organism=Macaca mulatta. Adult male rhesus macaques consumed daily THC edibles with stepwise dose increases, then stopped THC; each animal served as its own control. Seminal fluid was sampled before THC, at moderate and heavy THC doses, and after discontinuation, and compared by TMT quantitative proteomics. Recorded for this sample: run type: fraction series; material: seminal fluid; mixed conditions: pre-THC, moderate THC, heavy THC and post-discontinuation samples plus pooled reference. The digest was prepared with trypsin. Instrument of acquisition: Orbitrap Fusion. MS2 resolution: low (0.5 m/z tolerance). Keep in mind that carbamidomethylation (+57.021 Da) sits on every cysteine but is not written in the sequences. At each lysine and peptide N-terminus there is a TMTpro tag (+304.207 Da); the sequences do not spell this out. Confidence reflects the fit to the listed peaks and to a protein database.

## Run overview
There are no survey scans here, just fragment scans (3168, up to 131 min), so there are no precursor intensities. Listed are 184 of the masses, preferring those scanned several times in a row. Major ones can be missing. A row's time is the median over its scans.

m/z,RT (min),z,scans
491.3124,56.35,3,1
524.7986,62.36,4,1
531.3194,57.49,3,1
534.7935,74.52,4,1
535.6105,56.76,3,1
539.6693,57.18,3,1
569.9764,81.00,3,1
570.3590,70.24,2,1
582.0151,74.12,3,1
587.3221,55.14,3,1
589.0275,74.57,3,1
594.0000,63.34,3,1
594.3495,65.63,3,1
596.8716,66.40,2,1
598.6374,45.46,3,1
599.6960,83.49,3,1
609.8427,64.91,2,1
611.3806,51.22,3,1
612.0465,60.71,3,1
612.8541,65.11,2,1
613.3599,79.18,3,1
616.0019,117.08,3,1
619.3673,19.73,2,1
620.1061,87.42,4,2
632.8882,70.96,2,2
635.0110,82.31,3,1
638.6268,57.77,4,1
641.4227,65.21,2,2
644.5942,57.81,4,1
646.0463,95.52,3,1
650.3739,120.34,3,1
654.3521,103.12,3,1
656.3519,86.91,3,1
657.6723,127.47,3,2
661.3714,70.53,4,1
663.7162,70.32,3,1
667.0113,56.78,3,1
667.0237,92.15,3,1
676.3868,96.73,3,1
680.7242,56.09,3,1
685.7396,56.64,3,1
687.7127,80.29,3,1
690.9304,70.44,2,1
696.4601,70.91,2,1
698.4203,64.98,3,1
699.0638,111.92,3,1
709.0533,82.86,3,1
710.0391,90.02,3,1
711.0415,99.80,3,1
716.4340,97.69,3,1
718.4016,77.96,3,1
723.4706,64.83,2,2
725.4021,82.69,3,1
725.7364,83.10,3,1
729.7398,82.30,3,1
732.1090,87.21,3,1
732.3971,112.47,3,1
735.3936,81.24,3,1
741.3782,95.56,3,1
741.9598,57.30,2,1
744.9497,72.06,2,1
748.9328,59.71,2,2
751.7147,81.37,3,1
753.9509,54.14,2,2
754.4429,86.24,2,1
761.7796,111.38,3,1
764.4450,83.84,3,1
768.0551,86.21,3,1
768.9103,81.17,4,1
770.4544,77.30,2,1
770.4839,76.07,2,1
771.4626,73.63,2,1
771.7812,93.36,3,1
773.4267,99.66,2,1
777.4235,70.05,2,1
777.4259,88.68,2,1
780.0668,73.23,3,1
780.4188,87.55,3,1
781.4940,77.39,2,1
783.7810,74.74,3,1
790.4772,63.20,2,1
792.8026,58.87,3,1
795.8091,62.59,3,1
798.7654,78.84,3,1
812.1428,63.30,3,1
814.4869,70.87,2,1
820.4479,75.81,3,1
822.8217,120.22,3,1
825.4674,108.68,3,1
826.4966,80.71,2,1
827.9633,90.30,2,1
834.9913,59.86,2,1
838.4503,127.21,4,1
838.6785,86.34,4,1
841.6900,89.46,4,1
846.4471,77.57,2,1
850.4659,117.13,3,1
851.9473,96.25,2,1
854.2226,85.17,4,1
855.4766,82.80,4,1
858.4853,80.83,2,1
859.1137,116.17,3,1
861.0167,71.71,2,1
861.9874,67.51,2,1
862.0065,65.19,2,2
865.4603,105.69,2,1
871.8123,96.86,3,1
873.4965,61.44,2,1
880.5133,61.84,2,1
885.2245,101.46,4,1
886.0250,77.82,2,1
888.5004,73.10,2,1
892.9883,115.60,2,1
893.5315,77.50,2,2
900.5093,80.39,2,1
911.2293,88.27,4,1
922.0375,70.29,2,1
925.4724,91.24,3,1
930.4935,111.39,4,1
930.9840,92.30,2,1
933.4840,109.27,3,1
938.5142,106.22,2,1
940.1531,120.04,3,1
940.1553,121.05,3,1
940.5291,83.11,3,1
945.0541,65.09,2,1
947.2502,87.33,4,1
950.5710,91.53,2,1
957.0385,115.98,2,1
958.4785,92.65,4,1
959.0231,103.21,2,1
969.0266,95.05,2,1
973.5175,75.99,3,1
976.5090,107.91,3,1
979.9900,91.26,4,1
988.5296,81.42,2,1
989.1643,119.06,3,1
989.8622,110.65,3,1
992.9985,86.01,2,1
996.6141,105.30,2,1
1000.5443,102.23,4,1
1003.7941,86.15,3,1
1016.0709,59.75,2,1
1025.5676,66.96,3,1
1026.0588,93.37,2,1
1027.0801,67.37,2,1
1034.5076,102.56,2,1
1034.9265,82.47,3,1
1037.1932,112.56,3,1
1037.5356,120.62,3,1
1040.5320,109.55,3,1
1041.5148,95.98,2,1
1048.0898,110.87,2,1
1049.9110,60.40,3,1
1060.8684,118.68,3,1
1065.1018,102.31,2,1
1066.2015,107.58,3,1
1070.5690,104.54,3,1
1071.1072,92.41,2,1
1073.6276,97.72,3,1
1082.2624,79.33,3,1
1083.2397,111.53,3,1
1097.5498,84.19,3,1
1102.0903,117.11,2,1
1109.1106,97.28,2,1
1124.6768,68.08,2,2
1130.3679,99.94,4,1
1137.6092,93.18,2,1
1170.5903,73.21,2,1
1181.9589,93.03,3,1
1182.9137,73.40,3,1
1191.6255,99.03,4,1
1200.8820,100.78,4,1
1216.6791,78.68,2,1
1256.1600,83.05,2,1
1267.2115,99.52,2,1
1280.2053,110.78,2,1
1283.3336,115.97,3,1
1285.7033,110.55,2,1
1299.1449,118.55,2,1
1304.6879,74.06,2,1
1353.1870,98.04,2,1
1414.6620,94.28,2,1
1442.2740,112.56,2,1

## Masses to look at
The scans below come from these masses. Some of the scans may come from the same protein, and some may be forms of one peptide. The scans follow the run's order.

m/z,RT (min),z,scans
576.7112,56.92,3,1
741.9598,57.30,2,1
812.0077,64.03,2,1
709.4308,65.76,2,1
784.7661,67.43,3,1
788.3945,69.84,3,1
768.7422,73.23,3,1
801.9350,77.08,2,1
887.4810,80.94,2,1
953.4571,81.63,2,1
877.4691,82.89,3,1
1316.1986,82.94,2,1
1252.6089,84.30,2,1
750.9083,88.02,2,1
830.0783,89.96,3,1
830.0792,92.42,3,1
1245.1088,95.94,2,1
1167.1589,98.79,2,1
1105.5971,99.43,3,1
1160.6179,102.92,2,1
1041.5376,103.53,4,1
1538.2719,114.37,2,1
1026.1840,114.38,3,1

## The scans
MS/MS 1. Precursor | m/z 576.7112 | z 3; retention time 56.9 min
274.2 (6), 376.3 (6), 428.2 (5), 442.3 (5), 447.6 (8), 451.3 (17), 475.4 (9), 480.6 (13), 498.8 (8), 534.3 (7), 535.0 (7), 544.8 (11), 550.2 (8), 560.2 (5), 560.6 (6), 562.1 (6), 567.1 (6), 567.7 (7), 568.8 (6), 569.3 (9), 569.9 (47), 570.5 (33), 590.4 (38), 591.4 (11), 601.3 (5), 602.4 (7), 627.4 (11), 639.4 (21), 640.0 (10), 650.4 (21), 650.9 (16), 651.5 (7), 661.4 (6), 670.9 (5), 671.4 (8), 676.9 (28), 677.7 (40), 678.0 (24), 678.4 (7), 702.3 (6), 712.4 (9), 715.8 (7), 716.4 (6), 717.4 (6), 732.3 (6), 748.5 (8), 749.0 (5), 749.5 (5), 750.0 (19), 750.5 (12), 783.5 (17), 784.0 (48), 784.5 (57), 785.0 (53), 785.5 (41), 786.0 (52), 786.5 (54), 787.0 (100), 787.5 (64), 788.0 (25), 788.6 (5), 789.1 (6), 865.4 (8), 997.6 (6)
ID: AVDAALKK
Assignment confidence: 0.99
Protein: Cystatin kininogen-type domain-containing protein (KNG1, G7MK69)
What each peak is: 376.3 (b1) | 451.3 (y1) | 475.4 (b2) | 534.3 (y4²⁺) | 569.9 (y5²⁺) | 590.4 (b3) | 591.4 (b3+i) | 627.4 (y6²⁺) | 639.4 (b7²⁺) | 661.4 (b4) | 676.9 (y7²⁺) | 732.3 (b5)

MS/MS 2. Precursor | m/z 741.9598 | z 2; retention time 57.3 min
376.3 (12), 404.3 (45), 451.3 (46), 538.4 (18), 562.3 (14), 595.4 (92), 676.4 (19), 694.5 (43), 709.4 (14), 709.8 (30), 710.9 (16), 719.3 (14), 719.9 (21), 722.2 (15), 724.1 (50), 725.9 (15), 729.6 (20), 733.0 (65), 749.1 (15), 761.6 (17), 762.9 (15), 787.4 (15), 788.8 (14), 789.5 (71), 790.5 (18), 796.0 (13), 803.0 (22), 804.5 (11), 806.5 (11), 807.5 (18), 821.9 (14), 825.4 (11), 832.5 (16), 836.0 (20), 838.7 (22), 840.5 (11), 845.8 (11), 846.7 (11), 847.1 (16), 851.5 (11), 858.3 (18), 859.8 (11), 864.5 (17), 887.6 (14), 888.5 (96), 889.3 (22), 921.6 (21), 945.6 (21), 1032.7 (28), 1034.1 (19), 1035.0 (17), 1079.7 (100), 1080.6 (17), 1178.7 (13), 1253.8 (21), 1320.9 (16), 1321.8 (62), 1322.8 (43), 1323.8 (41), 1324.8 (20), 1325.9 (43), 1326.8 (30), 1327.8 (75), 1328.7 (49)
ID: VGTGGIVGSK
Assignment confidence: 0.99
Protein: Immunoglobulin lambda variable 9-49 (A0A5F7ZP38)
What each peak is: 376.3 (a1) | 404.3 (b1) | 451.3 (y1) | 538.4 (y2) | 562.3 (b3) | 595.4 (y3) | 676.4 (b5) | 694.5 (y4) | 733.0 (prec-H2O²⁺) | 789.5 (b6) | 807.5 (y5) | 864.5 (y6) | 888.5 (b7) | 921.6 (y7) | 945.6 (b8) | 1032.7 (b9) | 1079.7 (y9) | 1080.6 (y9+i)

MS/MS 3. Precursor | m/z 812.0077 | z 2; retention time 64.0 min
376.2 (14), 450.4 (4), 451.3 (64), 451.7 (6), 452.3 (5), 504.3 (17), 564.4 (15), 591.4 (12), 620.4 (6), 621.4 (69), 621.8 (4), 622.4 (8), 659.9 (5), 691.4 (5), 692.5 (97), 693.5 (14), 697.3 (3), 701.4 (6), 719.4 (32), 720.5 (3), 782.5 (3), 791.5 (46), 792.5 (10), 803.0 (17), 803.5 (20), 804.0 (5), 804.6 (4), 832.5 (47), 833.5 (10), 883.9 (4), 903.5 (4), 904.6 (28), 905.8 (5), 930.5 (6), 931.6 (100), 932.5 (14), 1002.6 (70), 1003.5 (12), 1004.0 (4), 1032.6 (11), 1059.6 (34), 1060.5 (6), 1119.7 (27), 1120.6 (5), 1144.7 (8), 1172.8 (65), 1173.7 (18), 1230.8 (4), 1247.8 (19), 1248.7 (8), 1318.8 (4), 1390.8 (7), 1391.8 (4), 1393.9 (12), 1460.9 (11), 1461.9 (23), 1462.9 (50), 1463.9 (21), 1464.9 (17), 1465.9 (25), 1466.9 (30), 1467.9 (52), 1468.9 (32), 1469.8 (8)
ID: AQSQLVAGIK
Assignment confidence: 0.99
Protein: Cystatin E/M (CST6, A0A5F8AIP9)
What each peak is: 376.2 (b1) | 451.3 (y1) | 504.3 (b2) | 564.4 (y2) | 591.4 (b3) | 621.4 (y3) | 691.4 (a4) | 692.5 (y4) | 693.5 (y4+i) | 701.4 (b4-H2O) | 719.4 (b4) | 720.5 (b4+i) | 791.5 (y5) | 792.5 (y5+i) | 803.0 (prec-H2O²⁺) | 832.5 (b5) | 833.5 (b5+i) | 903.5 (a6) | 904.6 (y6) | 905.8 (y6+i) | 931.6 (b6) | 932.5 (b6+i) | 1002.6 (b7) | 1003.5 (b7+i) | 1032.6 (y7) | 1059.6 (b8) | 1060.5 (b8+i) | 1119.7 (y8) | 1120.6 (y8+i) | 1144.7 (a9) | 1172.8 (b9) | 1173.7 (b9+i) | 1230.8 (y9-NH3) | 1247.8 (y9) | 1248.7 (y9+i)

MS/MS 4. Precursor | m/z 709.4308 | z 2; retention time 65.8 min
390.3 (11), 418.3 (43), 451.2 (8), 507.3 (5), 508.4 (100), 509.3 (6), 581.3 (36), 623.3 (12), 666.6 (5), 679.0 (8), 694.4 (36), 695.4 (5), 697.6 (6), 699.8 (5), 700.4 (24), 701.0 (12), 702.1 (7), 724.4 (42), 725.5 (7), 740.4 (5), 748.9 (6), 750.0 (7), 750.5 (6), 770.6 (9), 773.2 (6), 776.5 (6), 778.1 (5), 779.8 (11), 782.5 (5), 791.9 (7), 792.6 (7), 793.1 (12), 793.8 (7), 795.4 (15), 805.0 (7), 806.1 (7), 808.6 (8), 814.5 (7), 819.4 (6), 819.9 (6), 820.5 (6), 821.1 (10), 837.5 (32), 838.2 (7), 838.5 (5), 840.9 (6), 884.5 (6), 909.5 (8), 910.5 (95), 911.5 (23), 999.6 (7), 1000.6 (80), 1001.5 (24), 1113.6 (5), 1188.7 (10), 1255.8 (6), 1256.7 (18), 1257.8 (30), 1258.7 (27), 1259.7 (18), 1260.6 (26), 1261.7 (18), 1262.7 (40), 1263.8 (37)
ID: IYITDGK
Assignment confidence: 0.99
Protein: Alpha-mannosidase (WDR83OS, F7BW43)
What each peak is: 390.3 (a1) | 418.3 (b1) | 451.2 (y1) | 508.4 (y2) | 509.3 (y2+i) | 581.3 (b2) | 623.3 (y3) | 666.6 (a3) | 694.4 (b3) | 695.4 (b3+i) | 700.4 (prec-H2O²⁺) | 724.4 (y4) | 725.5 (y4+i) | 795.4 (b4) | 819.4 (y5-H2O) | 820.5 (y5-NH3) | 837.5 (y5) | 910.5 (b5) | 911.5 (b5+i) | 1000.6 (y6) | 1001.5 (y6+i)

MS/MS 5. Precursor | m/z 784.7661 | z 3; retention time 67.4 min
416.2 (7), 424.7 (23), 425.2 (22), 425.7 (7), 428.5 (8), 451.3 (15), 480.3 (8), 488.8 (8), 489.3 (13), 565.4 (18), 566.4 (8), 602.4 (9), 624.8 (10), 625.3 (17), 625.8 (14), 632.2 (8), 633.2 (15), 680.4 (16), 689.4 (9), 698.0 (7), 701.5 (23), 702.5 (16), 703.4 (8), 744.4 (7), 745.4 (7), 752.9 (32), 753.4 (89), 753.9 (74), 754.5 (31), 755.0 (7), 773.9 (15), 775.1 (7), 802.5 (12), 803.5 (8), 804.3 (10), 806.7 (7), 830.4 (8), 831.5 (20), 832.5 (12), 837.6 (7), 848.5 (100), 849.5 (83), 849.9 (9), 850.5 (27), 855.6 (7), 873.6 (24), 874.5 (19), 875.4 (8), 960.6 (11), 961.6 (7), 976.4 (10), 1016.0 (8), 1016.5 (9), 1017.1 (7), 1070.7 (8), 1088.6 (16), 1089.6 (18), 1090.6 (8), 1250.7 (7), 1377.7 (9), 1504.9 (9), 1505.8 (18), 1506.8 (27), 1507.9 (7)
ID: ALLVTASQCQQPADNK
Assignment confidence: 0.99
Protein: Adenylyl cyclase-associated protein (CAP1, F7FR05)
What each peak is: 424.7 (y5²⁺) | 451.3 (y1) | 488.8 (y6²⁺) | 489.3 (b2) | 565.4 (y2) | 566.4 (y2+i) | 602.4 (b3) | 625.3 (b9²⁺) | 633.2 (y8²⁺) | 680.4 (y3) | 689.4 (b10²⁺) | 701.5 (b4) | 752.9 (b11²⁺) | 802.5 (b5) | 831.5 (y5-NH3) | 832.5 (y5-NH3+i) | 848.5 (y5) | 855.6 (b6-H2O) | 873.6 (b6) | 960.6 (b7) | 961.6 (b7+i) | 1070.7 (b8-H2O) | 1088.6 (b8) | 1504.9 (b11)

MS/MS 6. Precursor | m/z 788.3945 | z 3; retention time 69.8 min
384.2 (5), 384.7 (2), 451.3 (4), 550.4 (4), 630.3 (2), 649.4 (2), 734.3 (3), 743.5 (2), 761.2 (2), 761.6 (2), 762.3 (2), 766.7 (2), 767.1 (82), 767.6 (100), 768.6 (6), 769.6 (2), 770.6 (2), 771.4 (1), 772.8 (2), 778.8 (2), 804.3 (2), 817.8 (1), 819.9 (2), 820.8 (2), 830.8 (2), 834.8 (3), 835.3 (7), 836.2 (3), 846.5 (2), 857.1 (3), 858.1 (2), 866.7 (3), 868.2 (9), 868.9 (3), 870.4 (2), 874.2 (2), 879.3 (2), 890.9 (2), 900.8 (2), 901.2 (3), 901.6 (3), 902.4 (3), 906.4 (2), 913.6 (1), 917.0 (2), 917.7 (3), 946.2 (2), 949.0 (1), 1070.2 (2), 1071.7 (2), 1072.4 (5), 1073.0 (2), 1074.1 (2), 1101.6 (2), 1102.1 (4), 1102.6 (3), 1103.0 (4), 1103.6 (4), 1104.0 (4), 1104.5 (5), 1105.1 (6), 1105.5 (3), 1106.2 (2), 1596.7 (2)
ID: YFLTM(ox)EMGSTDCRK
Assignment confidence: 0.70
Runners-up: YFLTMEM(ox)GSTDCRK 0.05
Protein: Cystatin E/M (CST6, A0A5F8AIP9), if the peptide is right
What each peak is, taking the likeliest candidate: 384.2 (y3²⁺) | 451.3 (y1) | 767.6 (y3) | 768.6 (y3+i) | 1596.7 (b11)

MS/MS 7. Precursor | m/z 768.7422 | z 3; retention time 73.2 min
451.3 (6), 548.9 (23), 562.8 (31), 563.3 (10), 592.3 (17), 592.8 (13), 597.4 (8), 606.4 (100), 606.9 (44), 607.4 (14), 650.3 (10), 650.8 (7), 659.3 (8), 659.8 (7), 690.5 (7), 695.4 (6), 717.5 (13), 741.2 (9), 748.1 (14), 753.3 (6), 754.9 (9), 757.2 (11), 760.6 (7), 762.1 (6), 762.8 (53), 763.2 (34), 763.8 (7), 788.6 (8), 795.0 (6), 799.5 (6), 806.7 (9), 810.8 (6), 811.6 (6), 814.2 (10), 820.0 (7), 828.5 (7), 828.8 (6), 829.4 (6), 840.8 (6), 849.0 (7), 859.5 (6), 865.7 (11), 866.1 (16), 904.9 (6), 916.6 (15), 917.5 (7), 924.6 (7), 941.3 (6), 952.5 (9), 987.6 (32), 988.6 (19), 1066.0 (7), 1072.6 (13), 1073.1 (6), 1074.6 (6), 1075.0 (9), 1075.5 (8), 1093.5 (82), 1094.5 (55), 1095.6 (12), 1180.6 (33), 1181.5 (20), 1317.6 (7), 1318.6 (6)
ID: VLSIAQAHSPAFSCEQVR
Assignment confidence: 0.99
Protein: Monocyte differentiation antigen CD14 (EGK_16922, G7MUY7)
What each peak is: 562.8 (b8²⁺) | 597.4 (b9-H2O²⁺) | 606.4 (b9²⁺) | 650.3 (y11-H2O²⁺) | 659.3 (y11²⁺) | 690.5 (b11²⁺) | 717.5 (b4) | 754.9 (b12-H2O²⁺) | 760.6 (a5) | 762.8 (prec-H2O³⁺) | 788.6 (b5) | 916.6 (b6) | 917.5 (b6+i) | 987.6 (b7) | 988.6 (b7+i) | 1075.5 (y9-H2O) | 1093.5 (y9) | 1094.5 (y9+i) | 1180.6 (y10) | 1181.5 (y10+i) | 1317.6 (y11) | 1318.6 (y11+i)

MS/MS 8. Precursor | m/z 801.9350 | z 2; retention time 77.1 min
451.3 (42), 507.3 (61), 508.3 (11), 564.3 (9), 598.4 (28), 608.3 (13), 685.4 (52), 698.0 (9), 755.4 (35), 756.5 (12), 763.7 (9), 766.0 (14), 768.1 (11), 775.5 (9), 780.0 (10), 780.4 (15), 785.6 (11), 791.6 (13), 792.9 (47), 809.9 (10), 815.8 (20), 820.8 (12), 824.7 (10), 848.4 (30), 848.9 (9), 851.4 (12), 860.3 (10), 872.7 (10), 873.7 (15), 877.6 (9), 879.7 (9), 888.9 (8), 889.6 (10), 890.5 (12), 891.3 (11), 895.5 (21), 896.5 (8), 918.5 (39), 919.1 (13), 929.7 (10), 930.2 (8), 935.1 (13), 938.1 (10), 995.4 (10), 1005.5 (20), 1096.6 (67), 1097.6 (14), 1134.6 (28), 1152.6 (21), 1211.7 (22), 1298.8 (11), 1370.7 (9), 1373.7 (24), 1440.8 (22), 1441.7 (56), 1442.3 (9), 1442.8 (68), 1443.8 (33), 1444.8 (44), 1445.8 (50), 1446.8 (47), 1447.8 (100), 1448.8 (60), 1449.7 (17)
ID: SDTFYSFK
Assignment confidence: 0.99
Protein: Cystatin kininogen-type domain-containing protein (KNG1, G7MK69)
What each peak is: 451.3 (y1) | 507.3 (b2) | 508.3 (b2+i) | 598.4 (y2) | 608.3 (b3) | 685.4 (y3) | 755.4 (b4) | 756.5 (b4+i) | 792.9 (prec-H2O²⁺) | 848.4 (y4) | 890.5 (a5) | 918.5 (b5) | 995.4 (y5) | 1005.5 (b6) | 1096.6 (y6) | 1097.6 (y6+i) | 1134.6 (b7-H2O) | 1152.6 (b7) | 1211.7 (y7)

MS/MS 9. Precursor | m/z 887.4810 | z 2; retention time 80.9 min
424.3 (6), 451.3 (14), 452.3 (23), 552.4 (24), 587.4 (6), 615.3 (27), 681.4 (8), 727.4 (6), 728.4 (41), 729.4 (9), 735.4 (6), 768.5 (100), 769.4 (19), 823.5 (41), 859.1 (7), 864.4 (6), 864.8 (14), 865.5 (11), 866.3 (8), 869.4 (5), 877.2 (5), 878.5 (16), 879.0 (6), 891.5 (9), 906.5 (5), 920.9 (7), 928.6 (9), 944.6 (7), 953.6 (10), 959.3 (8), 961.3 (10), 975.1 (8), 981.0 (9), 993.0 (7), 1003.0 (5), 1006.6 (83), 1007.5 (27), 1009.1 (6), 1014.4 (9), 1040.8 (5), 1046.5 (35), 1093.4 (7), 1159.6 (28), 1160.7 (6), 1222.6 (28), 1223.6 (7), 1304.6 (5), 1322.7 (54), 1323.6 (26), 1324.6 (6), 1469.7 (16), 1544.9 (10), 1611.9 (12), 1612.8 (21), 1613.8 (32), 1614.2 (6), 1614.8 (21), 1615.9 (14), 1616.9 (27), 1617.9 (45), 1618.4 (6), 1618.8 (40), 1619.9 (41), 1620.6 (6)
ID: FYLYDSETK
Assignment confidence: 0.99
Protein: Peptidase metallopeptidase domain-containing protein (EGK_05766, A0A8J8XUI8)
What each peak is: 424.3 (a1) | 451.3 (y1) | 452.3 (b1) | 552.4 (y2) | 587.4 (a2) | 615.3 (b2) | 681.4 (y3) | 728.4 (b3) | 729.4 (b3+i) | 768.5 (y4) | 769.4 (y4+i) | 865.5 (y5-H2O) | 878.5 (prec-H2O²⁺) | 891.5 (b4) | 1006.6 (b5) | 1007.5 (b5+i) | 1046.5 (y6) | 1093.4 (b6) | 1159.6 (y7) | 1160.7 (y7+i) | 1222.6 (b7) | 1223.6 (b7+i) | 1304.6 (y8-H2O) | 1322.7 (y8)

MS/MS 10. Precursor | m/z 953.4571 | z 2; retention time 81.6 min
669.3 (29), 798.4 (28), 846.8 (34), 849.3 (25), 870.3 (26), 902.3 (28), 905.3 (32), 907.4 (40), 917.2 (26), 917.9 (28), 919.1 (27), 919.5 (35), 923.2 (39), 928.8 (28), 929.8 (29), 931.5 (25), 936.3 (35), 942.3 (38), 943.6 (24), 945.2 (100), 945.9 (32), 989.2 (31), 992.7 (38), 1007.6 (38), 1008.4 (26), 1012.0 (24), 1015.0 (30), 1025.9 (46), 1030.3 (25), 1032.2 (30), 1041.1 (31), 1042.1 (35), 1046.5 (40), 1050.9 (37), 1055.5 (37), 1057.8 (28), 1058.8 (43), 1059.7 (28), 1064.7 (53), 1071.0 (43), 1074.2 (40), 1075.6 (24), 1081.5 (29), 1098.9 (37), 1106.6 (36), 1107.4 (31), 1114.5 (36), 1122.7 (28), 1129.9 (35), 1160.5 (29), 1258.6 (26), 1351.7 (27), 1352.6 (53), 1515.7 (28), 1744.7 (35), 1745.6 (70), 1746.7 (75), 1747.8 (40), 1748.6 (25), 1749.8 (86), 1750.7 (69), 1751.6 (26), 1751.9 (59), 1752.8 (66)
ID: SYNMGSNSLYYFR
Assignment confidence: 0.40
Protein: Cystatin E/M (CST6, A0A5F8AIP9), if the peptide is right
What each peak is: 669.3 (b3) | 1106.6 (y9) | 1107.4 (y9+i) | 1258.6 (b9) | 1351.7 (y11)

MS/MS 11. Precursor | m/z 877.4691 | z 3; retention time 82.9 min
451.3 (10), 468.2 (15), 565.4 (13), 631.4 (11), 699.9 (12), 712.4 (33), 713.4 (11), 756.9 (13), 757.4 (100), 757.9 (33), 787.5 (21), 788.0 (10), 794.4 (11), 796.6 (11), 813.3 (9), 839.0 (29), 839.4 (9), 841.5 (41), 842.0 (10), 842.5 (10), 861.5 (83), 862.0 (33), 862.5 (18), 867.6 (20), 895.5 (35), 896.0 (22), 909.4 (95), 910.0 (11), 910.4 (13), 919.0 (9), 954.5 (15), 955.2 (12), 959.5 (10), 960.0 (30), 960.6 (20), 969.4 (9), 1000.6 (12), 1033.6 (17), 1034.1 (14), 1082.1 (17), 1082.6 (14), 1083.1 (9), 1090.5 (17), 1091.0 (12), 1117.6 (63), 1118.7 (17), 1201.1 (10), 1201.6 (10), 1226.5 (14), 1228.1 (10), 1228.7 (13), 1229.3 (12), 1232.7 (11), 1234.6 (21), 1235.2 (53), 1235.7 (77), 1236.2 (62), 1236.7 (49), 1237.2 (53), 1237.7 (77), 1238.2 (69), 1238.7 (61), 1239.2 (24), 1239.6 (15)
ID: YYYDGKDYIEFNK
Assignment confidence: 0.99
Protein: Zinc-alpha-2-glycoprotein (AZGP1, F6YWS9)
What each peak is: 451.3 (y1) | 468.2 (b1) | 565.4 (y2) | 631.4 (b2) | 699.9 (b6²⁺) | 712.4 (y3) | 713.4 (y3+i) | 757.4 (b7²⁺) | 794.4 (b3) | 839.0 (b8²⁺) | 841.5 (y4) | 861.5 (y9²⁺) | 895.5 (b9²⁺) | 909.4 (b4) | 919.0 (y10²⁺) | 954.5 (y5) | 960.0 (b10²⁺) | 1000.6 (y11²⁺) | 1033.6 (b11²⁺) | 1090.5 (b12²⁺) | 1117.6 (y6) | 1118.7 (y6+i) | 1232.7 (y7)

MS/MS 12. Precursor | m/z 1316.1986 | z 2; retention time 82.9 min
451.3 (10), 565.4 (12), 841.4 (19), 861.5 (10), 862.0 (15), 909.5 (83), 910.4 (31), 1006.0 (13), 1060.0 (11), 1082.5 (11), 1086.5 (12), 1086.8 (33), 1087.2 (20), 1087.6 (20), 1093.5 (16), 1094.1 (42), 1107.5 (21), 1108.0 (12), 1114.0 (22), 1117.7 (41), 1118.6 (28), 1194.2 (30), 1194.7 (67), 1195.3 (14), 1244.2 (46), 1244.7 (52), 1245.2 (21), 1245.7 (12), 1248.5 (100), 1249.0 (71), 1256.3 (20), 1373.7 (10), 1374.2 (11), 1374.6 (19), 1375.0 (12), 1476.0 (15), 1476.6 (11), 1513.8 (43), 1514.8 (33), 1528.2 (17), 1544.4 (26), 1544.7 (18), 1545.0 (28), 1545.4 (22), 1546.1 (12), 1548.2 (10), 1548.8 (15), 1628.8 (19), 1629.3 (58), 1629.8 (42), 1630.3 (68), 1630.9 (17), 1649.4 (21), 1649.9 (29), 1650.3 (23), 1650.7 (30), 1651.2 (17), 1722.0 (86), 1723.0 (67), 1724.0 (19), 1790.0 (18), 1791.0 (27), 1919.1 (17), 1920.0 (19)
ID: YYYDGKDYIEFNK as its M+1 isotope
Assignment confidence: 0.99
Protein: Zinc-alpha-2-glycoprotein (AZGP1, F6YWS9)
What each peak is: 451.3 (y1) | 565.4 (y2) | 841.4 (y4) | 861.5 (y9²⁺) | 909.5 (b4) | 910.4 (b4+i) | 1117.7 (y6) | 1118.6 (y6+i) | 1513.8 (b7) | 1514.8 (b7+i) | 1722.0 (y9) | 1723.0 (y9+i) | 1790.0 (b9) | 1919.1 (b10) | 1920.0 (b10+i)

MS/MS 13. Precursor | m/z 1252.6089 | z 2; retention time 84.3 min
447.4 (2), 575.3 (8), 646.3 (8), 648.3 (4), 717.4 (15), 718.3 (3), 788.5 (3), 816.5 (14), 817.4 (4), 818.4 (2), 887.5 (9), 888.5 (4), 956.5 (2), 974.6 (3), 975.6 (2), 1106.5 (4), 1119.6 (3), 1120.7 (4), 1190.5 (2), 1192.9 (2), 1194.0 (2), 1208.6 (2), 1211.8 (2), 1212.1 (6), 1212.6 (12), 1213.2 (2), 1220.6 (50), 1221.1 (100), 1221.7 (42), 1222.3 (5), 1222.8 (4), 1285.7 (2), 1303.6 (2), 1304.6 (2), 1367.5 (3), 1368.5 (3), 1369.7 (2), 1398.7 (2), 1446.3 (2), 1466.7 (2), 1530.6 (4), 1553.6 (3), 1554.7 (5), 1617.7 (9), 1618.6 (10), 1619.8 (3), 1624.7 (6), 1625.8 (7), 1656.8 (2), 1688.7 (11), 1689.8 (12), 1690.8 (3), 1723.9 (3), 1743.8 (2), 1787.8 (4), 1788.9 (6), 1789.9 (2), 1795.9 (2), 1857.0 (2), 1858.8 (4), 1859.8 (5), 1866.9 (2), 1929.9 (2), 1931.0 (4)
ID: AAQAAVASYNM(ox)GSNSLYYFR
Assignment confidence: 0.99
Protein: Cystatin E/M (CST6, A0A5F8AIP9)
What each peak is: 447.4 (b2) | 575.3 (b3) | 646.3 (b4) | 648.3 (y4) | 717.4 (b5) | 718.3 (b5+i) | 788.5 (a6) | 816.5 (b6) | 817.4 (b6+i) | 887.5 (b7) | 888.5 (b7+i) | 974.6 (b8) | 975.6 (b8+i) | 1106.5 (y9) | 1119.6 (b9-H2O) | 1120.7 (b9-NH3) | 1367.5 (y11) | 1368.5 (y11+i) | 1398.7 (b11) | 1530.6 (y12) | 1617.7 (y13) | 1618.6 (y13+i) | 1656.8 (b14) | 1688.7 (y14) | 1689.8 (y14+i) | 1743.8 (b15) | 1787.8 (y15) | 1857.0 (b16) | 1858.8 (y16) | 1859.8 (y16+i) | 1929.9 (y17)

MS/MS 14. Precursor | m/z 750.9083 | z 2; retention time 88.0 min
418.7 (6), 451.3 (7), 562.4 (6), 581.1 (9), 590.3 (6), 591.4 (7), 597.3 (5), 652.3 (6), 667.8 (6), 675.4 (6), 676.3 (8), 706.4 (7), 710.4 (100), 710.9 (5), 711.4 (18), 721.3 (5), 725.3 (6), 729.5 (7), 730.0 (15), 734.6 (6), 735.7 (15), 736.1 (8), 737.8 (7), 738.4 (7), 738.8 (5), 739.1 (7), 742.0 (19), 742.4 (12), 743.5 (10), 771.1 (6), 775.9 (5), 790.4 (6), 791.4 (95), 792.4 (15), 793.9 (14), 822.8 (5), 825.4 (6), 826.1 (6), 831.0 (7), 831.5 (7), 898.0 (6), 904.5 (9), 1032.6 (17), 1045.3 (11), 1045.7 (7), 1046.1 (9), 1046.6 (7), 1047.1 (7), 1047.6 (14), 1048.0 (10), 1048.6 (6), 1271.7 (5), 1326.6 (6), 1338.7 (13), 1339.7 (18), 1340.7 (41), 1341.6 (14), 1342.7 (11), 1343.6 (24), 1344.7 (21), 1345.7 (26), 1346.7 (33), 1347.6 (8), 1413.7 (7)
ID: GSLNDLQFFR
Assignment confidence: 0.99
Protein: Zinc-alpha-2-glycoprotein (AZGP1, F6YWS9)
What each peak is: 451.3 (y3-H2O) | 562.4 (b3) | 597.3 (y4) | 676.3 (b4) | 710.4 (y5) | 742.0 (prec-H2O²⁺) | 791.4 (b5) | 792.4 (b5+i) | 825.4 (y6) | 904.5 (b6) | 1032.6 (b7) | 1326.6 (b9)

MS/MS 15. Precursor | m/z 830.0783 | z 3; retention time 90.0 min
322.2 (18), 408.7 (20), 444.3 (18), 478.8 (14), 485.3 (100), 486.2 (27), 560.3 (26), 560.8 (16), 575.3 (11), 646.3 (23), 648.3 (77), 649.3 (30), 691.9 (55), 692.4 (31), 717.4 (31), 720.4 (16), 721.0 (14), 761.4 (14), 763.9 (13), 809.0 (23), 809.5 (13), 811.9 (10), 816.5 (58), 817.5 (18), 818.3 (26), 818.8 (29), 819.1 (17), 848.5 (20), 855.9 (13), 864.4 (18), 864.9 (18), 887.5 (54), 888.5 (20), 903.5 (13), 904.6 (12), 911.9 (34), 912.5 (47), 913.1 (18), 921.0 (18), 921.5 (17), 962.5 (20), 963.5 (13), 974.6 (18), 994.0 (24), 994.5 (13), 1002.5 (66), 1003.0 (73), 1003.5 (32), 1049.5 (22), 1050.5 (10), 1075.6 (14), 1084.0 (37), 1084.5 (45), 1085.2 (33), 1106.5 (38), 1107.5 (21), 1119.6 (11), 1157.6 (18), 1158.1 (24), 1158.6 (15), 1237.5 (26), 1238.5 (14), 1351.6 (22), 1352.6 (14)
Against scan 13, the neutral mass is about 15.99 Da lighter. Shared peaks include that scan's b3, b4, b5, b6, b7, b8, y4 and y9. Moved by the same mass: scan 13's y11 to 1351.6.
ID: AAQAAVASYNMGSNSLYYFR
Assignment confidence: 0.99
Protein: Cystatin E/M (CST6, A0A5F8AIP9)
What each peak is: 322.2 (y2) | 485.3 (y3) | 486.2 (y3+i) | 575.3 (b3) | 646.3 (b4) | 648.3 (y4) | 649.3 (y4+i) | 691.9 (b11²⁺) | 717.4 (b5) | 720.4 (b12²⁺) | 761.4 (y5) | 763.9 (b13²⁺) | 811.9 (b14-H2O²⁺) | 816.5 (b6) | 817.5 (b6+i) | 848.5 (y6) | 864.4 (b15²⁺) | 887.5 (b7) | 888.5 (b7+i) | 911.9 (b16-H2O²⁺) | 921.0 (b16²⁺) | 962.5 (y7) | 963.5 (y7+i) | 974.6 (b8) | 1002.5 (b17²⁺) | 1049.5 (y8) | 1050.5 (y8+i) | 1084.0 (b18²⁺) | 1106.5 (y9) | 1107.5 (y9+i) | 1119.6 (b9-H2O) | 1157.6 (b19²⁺) | 1237.5 (y10) | 1238.5 (y10+i) | 1351.6 (y11) | 1352.6 (y11+i)

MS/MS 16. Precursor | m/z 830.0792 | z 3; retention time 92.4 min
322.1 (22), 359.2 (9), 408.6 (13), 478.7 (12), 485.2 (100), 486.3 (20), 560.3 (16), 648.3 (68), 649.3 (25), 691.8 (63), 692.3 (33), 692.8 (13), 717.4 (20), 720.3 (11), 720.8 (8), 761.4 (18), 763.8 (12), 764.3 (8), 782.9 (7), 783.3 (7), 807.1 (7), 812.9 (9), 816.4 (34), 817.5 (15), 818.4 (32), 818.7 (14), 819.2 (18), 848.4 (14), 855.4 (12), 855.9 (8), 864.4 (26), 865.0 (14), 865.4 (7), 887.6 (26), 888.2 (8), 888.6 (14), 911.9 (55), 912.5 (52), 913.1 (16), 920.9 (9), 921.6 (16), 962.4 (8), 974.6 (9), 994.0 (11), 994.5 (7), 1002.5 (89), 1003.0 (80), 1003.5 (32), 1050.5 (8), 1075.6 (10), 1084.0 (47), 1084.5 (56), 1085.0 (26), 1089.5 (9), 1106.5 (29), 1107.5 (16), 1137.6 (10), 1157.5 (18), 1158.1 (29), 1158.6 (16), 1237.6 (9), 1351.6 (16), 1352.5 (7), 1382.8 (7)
Same precursor as scan 15, but 2 min later. The peaks in common include scan 15's y3, y4, y5, y6, y7, y9, y10 and y11.
ID: AAQAAVASYNMGSNSLYYFR
Assignment confidence: 0.99
Protein: Cystatin E/M (CST6, A0A5F8AIP9)
What each peak is: 322.1 (y2) | 485.2 (y3) | 486.3 (y3+i) | 648.3 (y4) | 649.3 (y4+i) | 691.8 (b11²⁺) | 717.4 (b5) | 720.3 (b12²⁺) | 761.4 (y5) | 763.8 (b13²⁺) | 816.4 (b6) | 817.5 (b6+i) | 848.4 (y6) | 855.4 (b15-H2O²⁺) | 864.4 (b15²⁺) | 887.6 (b7) | 911.9 (b16-H2O²⁺) | 920.9 (b16²⁺) | 962.4 (y7) | 974.6 (b8) | 1002.5 (b17²⁺) | 1084.0 (b18²⁺) | 1089.5 (y9-NH3) | 1106.5 (y9) | 1107.5 (y9+i) | 1137.6 (b9) | 1157.5 (b19²⁺) | 1237.6 (y10) | 1351.6 (y11) | 1352.5 (y11+i) | 1382.8 (b11)

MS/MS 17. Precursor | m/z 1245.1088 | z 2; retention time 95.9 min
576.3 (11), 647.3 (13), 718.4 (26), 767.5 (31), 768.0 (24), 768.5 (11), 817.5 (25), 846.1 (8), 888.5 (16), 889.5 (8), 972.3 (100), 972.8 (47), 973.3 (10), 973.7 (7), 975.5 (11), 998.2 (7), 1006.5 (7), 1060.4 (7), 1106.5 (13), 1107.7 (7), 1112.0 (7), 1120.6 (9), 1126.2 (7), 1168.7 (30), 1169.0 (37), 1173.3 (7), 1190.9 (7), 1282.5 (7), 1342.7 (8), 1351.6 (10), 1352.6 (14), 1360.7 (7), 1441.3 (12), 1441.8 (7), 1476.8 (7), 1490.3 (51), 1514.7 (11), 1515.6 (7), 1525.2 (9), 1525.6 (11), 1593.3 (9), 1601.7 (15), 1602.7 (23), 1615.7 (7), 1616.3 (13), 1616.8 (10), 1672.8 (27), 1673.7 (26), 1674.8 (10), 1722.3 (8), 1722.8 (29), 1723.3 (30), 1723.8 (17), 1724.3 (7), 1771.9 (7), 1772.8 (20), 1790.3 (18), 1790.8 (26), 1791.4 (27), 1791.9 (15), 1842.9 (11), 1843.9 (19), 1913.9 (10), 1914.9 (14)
ID: AAQ(deam)AAVASYNMGSNSLYYFR
Assignment confidence: 0.85
Protein: Cystatin E/M (CST6, A0A5F8AIP9)
What each peak is: 576.3 (b3) | 647.3 (b4) | 718.4 (b5) | 817.5 (b6) | 888.5 (b7) | 889.5 (b7+i) | 975.5 (b8) | 1106.5 (y9) | 1107.7 (y9+i) | 1120.6 (b9-H2O) | 1351.6 (y11) | 1514.7 (y12) | 1515.6 (y12+i) | 1601.7 (y13) | 1672.8 (y14) | 1673.7 (y14+i) | 1771.9 (y15) | 1842.9 (y16) | 1913.9 (y17)

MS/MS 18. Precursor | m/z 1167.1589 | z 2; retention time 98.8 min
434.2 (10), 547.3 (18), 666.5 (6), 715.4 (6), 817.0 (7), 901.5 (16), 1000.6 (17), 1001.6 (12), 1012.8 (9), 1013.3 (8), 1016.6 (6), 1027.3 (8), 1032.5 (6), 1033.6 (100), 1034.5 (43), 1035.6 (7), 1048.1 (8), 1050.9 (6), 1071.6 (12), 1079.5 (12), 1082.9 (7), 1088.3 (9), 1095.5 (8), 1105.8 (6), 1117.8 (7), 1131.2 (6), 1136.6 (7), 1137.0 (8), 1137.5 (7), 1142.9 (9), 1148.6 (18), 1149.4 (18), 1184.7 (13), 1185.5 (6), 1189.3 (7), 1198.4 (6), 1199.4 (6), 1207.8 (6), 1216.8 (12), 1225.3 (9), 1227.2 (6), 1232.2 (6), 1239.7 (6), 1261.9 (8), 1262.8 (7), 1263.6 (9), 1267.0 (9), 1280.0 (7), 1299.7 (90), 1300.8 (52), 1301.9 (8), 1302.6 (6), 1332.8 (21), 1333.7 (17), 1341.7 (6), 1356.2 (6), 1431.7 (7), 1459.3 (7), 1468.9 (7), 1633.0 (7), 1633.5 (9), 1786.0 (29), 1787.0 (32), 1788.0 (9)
ID: EIPAWVALDPAAQNTK as its M+1 isotope
Assignment confidence: 0.99
Protein: Zinc-alpha-2-glycoprotein (AZGP1, F6YWS9)
What each peak is: 434.2 (b1) | 547.3 (b2) | 666.5 (y3) | 715.4 (b4) | 901.5 (b5) | 1000.6 (b6) | 1001.6 (b6+i) | 1016.6 (y7-NH3) | 1033.6 (y7) | 1034.5 (y7+i) | 1071.6 (b7) | 1148.6 (y8) | 1184.7 (b8) | 1261.9 (y9) | 1262.8 (y9+i) | 1299.7 (b9) | 1300.8 (b9+i) | 1332.8 (y10) | 1333.7 (y10+i) | 1431.7 (y11) | 1786.0 (y14) | 1787.0 (y14+i)

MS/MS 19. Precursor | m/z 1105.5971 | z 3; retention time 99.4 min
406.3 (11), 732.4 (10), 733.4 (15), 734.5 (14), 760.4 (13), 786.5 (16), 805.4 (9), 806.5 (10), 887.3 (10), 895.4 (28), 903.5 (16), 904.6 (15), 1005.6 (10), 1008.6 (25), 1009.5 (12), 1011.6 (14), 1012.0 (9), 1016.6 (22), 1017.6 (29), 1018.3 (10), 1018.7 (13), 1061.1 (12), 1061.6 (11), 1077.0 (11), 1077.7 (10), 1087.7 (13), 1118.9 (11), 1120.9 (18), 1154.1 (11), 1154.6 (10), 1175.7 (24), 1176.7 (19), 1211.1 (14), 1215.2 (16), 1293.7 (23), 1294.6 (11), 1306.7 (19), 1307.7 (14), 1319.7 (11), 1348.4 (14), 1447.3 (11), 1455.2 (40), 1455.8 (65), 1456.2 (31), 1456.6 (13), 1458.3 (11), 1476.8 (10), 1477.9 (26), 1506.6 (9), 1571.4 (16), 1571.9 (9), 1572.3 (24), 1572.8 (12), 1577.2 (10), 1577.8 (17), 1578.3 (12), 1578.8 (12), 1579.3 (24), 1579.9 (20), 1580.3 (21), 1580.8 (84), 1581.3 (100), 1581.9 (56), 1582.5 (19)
ID: TPSAAYLWVGTGASEAEKTGAQELLR
Assignment confidence: 0.90
Protein: Gelsolin (GSN, F7HP21)
What each peak is: 406.3 (b1) | 732.4 (b5) | 786.5 (y7) | 895.4 (b6) | 1008.6 (b7) | 1009.5 (b7+i) | 1011.6 (y17²⁺) | 1061.1 (y18²⁺) | 1154.1 (y19²⁺) | 1293.7 (b9 or b20²⁺) | 1455.8 (y25²⁺) | 1579.9 (b13)

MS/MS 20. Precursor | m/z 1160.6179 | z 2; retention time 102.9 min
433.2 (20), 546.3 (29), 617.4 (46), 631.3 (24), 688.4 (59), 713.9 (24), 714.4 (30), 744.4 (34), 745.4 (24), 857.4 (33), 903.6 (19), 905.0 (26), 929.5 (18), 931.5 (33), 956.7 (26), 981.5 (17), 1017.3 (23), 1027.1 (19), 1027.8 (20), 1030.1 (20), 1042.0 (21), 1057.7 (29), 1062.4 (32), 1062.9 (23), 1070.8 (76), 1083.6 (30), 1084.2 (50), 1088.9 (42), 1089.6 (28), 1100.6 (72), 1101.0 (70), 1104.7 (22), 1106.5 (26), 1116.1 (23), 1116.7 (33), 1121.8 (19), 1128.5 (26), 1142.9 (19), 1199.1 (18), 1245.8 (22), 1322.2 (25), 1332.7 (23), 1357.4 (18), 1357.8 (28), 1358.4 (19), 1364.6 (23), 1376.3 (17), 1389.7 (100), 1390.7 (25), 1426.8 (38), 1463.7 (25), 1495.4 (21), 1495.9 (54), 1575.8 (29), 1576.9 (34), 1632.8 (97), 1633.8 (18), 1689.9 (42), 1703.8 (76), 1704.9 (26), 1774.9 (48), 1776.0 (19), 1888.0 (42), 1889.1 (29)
ID: QLAAGWGSCEVLLSNALAR
Assignment confidence: 0.99
Protein: Alpha-mannosidase (WDR83OS, F7BW43)
What each peak is: 433.2 (b1) | 546.3 (b2) | 617.4 (b3) | 631.3 (y6) | 688.4 (b4) | 744.4 (y7) | 745.4 (b5) | 857.4 (y8) | 903.6 (a6) | 931.5 (b6) | 956.7 (y9) | 1245.8 (y11) | 1332.7 (y12) | 1364.6 (b10) | 1389.7 (y13) | 1390.7 (y13+i) | 1463.7 (b11) | 1575.8 (y14) | 1576.9 (b12) | 1632.8 (y15) | 1633.8 (y15+i) | 1689.9 (b13) | 1703.8 (y16) | 1704.9 (y16+i) | 1774.9 (y17) | 1776.0 (y17+i) | 1888.0 (y18) | 1889.1 (y18+i)

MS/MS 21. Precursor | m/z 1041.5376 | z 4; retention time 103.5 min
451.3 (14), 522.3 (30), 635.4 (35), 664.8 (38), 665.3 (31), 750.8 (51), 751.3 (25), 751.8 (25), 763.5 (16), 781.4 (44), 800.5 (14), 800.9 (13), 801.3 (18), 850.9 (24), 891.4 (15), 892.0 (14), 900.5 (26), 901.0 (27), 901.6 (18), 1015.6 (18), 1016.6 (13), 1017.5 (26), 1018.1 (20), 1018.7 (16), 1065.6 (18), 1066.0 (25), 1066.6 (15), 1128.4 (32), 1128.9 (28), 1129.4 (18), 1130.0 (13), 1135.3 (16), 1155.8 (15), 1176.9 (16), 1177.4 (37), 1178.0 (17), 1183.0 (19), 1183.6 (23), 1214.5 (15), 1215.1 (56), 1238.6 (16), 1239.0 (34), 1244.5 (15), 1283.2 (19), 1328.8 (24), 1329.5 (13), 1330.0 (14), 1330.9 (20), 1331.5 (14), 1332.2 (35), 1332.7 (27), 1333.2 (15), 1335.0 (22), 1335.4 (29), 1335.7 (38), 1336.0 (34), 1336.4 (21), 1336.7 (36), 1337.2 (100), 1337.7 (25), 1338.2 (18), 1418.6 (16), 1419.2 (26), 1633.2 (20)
ID: MMVDKDGDVTVTNDGATILSMMDVDHQIAK
Assignment confidence: 0.99
Protein: T-complex protein 1 subunit epsilon (CCT5, A0A1D5Q8I4)
What each peak is: 451.3 (y1) | 522.3 (y2) | 635.4 (y3) | 664.8 (b6²⁺) | 750.8 (b8²⁺) | 763.5 (y4) | 781.4 (b4) | 800.5 (b9²⁺) | 850.9 (b10²⁺) | 900.5 (y5) | 901.0 (b11²⁺) | 1015.6 (y6) | 1016.6 (y6+i) | 1017.5 (y16²⁺) | 1065.6 (b14²⁺) | 1128.4 (y26³⁺) | 1183.0 (y19²⁺) | 1328.8 (b6) | 1332.2 (y22²⁺) | 1337.2 (b20²⁺) | 1418.6 (y24²⁺)

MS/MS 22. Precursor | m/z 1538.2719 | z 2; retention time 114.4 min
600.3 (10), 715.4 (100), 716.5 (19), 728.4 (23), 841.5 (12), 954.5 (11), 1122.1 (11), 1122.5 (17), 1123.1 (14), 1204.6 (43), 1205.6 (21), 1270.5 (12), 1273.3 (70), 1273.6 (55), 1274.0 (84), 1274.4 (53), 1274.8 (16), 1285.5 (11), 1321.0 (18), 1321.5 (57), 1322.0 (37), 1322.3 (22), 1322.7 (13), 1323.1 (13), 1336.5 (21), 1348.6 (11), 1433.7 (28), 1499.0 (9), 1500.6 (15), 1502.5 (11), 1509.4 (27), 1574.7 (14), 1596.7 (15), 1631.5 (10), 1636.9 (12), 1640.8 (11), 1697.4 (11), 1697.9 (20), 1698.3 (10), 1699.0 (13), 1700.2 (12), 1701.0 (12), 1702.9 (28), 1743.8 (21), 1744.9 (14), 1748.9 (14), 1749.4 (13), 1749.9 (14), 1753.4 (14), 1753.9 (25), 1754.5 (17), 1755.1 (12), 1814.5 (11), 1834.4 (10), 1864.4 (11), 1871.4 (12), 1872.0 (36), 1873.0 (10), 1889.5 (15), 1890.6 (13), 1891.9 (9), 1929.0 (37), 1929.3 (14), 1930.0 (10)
ID: VPVDPATYGQFYGGDSYIILYNYR
Assignment confidence: 0.99
Protein: Gelsolin (GSN, F7HP21)
What each peak is: 600.3 (b3) | 715.4 (b4) | 716.5 (b4+i) | 728.4 (y5) | 841.5 (y6) | 954.5 (y7) | 1204.6 (y9 or b9) | 1336.5 (y23²⁺) | 1433.7 (y12) | 1596.7 (y13) | 1743.8 (y14) | 1744.9 (y14+i) | 1872.0 (y15) | 1873.0 (y15+i) | 1929.0 (y16)

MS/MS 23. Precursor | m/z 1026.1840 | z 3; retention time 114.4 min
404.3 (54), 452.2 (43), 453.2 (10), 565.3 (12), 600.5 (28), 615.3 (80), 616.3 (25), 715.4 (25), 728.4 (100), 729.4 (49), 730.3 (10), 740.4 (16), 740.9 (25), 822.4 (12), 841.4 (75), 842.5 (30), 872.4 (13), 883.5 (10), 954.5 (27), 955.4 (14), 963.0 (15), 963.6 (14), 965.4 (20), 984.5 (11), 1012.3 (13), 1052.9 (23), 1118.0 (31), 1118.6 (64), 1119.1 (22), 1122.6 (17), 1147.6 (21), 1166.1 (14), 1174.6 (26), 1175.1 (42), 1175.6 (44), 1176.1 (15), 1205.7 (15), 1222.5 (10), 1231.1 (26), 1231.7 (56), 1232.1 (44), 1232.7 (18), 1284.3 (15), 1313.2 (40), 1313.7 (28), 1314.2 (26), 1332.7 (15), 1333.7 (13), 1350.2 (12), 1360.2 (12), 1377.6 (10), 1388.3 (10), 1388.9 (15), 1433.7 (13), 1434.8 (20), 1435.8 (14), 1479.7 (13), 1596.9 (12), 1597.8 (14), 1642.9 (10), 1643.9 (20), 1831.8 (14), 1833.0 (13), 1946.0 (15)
ID: VPVDPATYGQ(deam)FYGGDSYIILYNYR
Assignment confidence: 0.30
Runners-up: VPVDPATYGQFYGGDSYIILYN(deam)YR 0.10
Protein: Gelsolin (GSN, F7HP21), if the peptide is right
What each peak is, taking the likeliest candidate: 404.3 (b1) | 452.2 (y3) | 453.2 (y3+i) | 600.5 (b3) | 615.3 (y4) | 616.3 (y4+i) | 715.4 (b4) | 728.4 (y5) | 729.4 (y5+i) | 740.9 (b11²⁺) | 822.4 (b12²⁺) | 841.4 (y6) | 842.5 (y6+i) | 872.4 (y14²⁺) | 883.5 (b6) | 954.5 (y7) | 955.4 (y7+i) | 965.4 (y16²⁺) | 984.5 (b7) | 1118.6 (b18²⁺) | 1147.6 (b8) | 1166.1 (b19-H2O²⁺) | 1175.6 (b19²⁺) | 1231.7 (b20²⁺) | 1313.2 (b21²⁺) | 1433.7 (y12) | 1596.9 (y13) | 1597.8 (y13+i) | 1643.9 (b12)

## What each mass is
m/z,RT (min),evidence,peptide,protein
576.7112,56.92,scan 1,AVDAALKK,KNG1
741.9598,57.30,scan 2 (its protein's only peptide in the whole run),VGTGGIVGSK,Immunoglobulin lambda variable 9-49 (A0A5F7ZP38) (rests on one peptide)
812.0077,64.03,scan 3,AQSQLVAGIK,CST6
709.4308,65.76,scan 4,IYITDGK,WDR83OS
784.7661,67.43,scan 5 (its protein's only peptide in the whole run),ALLVTASQCQQPADNK,CAP1 (rests on one peptide)
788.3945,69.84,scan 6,YFLTM(ox)EMGSTDCRK (uncertain),"CST6, if the peptide is right"
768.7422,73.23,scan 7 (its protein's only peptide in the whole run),VLSIAQAHSPAFSCEQVR,Monocyte differentiation antigen CD14 (G7MUY7) (rests on one peptide)
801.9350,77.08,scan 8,SDTFYSFK,KNG1
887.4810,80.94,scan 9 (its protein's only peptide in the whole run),FYLYDSETK,Peptidase metallopeptidase domain-containing protein (A0A8J8XUI8) (rests on one peptide)
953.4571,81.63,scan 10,SYNMGSNSLYYFR (only a guess),"CST6, if the peptide is right"
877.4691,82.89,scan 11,YYYDGKDYIEFNK,AZGP1
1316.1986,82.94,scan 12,YYYDGKDYIEFNK as its M+1 isotope,AZGP1
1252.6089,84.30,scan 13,AAQAAVASYNM(ox)GSNSLYYFR,CST6
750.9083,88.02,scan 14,GSLNDLQFFR,AZGP1
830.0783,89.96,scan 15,AAQAAVASYNMGSNSLYYFR,CST6
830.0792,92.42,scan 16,AAQAAVASYNMGSNSLYYFR,CST6
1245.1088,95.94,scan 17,AAQ(deam)AAVASYNMGSNSLYYFR,CST6
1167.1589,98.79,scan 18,EIPAWVALDPAAQNTK as its M+1 isotope,AZGP1
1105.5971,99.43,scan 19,TPSAAYLWVGTGASEAEKTGAQELLR,GSN
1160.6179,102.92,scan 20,QLAAGWGSCEVLLSNALAR,WDR83OS
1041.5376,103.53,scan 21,MMVDKDGDVTVTNDGATILSMMDVDHQIAK,CCT5
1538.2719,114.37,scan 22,VPVDPATYGQFYGGDSYIILYNYR,GSN
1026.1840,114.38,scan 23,VPVDPATYGQ(deam)FYGGDSYIILYNYR (only a guess),"GSN, if the peptide is right"

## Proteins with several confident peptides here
- Scans 1 and 8: 2 peptides of Cystatin kininogen-type domain-containing protein (KNG1, G7MK69). These scans cover residues 36-43 and 68-75 of its 644 residues.
- Scans 3, 13, 15, 16 and 17: 2 peptides of Cystatin E/M (CST6, A0A5F8AIP9). These scans cover residues 59-78 and 85-94 of its 157 residues. Scans 6 and 10 may belong here too.
- Scans 4 and 20: 2 peptides of Alpha-mannosidase (WDR83OS, F7BW43). These scans cover residues 466-484 and 784-790 of its 1013 residues.
- Scans 11, 12, 14 and 18: 3 peptides of Zinc-alpha-2-glycoprotein (AZGP1, F6YWS9). These scans cover residues 51-60 and 137-165 of its 322 residues.
- Scans 19 and 22: 2 peptides of Gelsolin (GSN, F7HP21). These scans cover residues 485-508 and 625-650 of its 809 residues. Scan 23 may belong here too.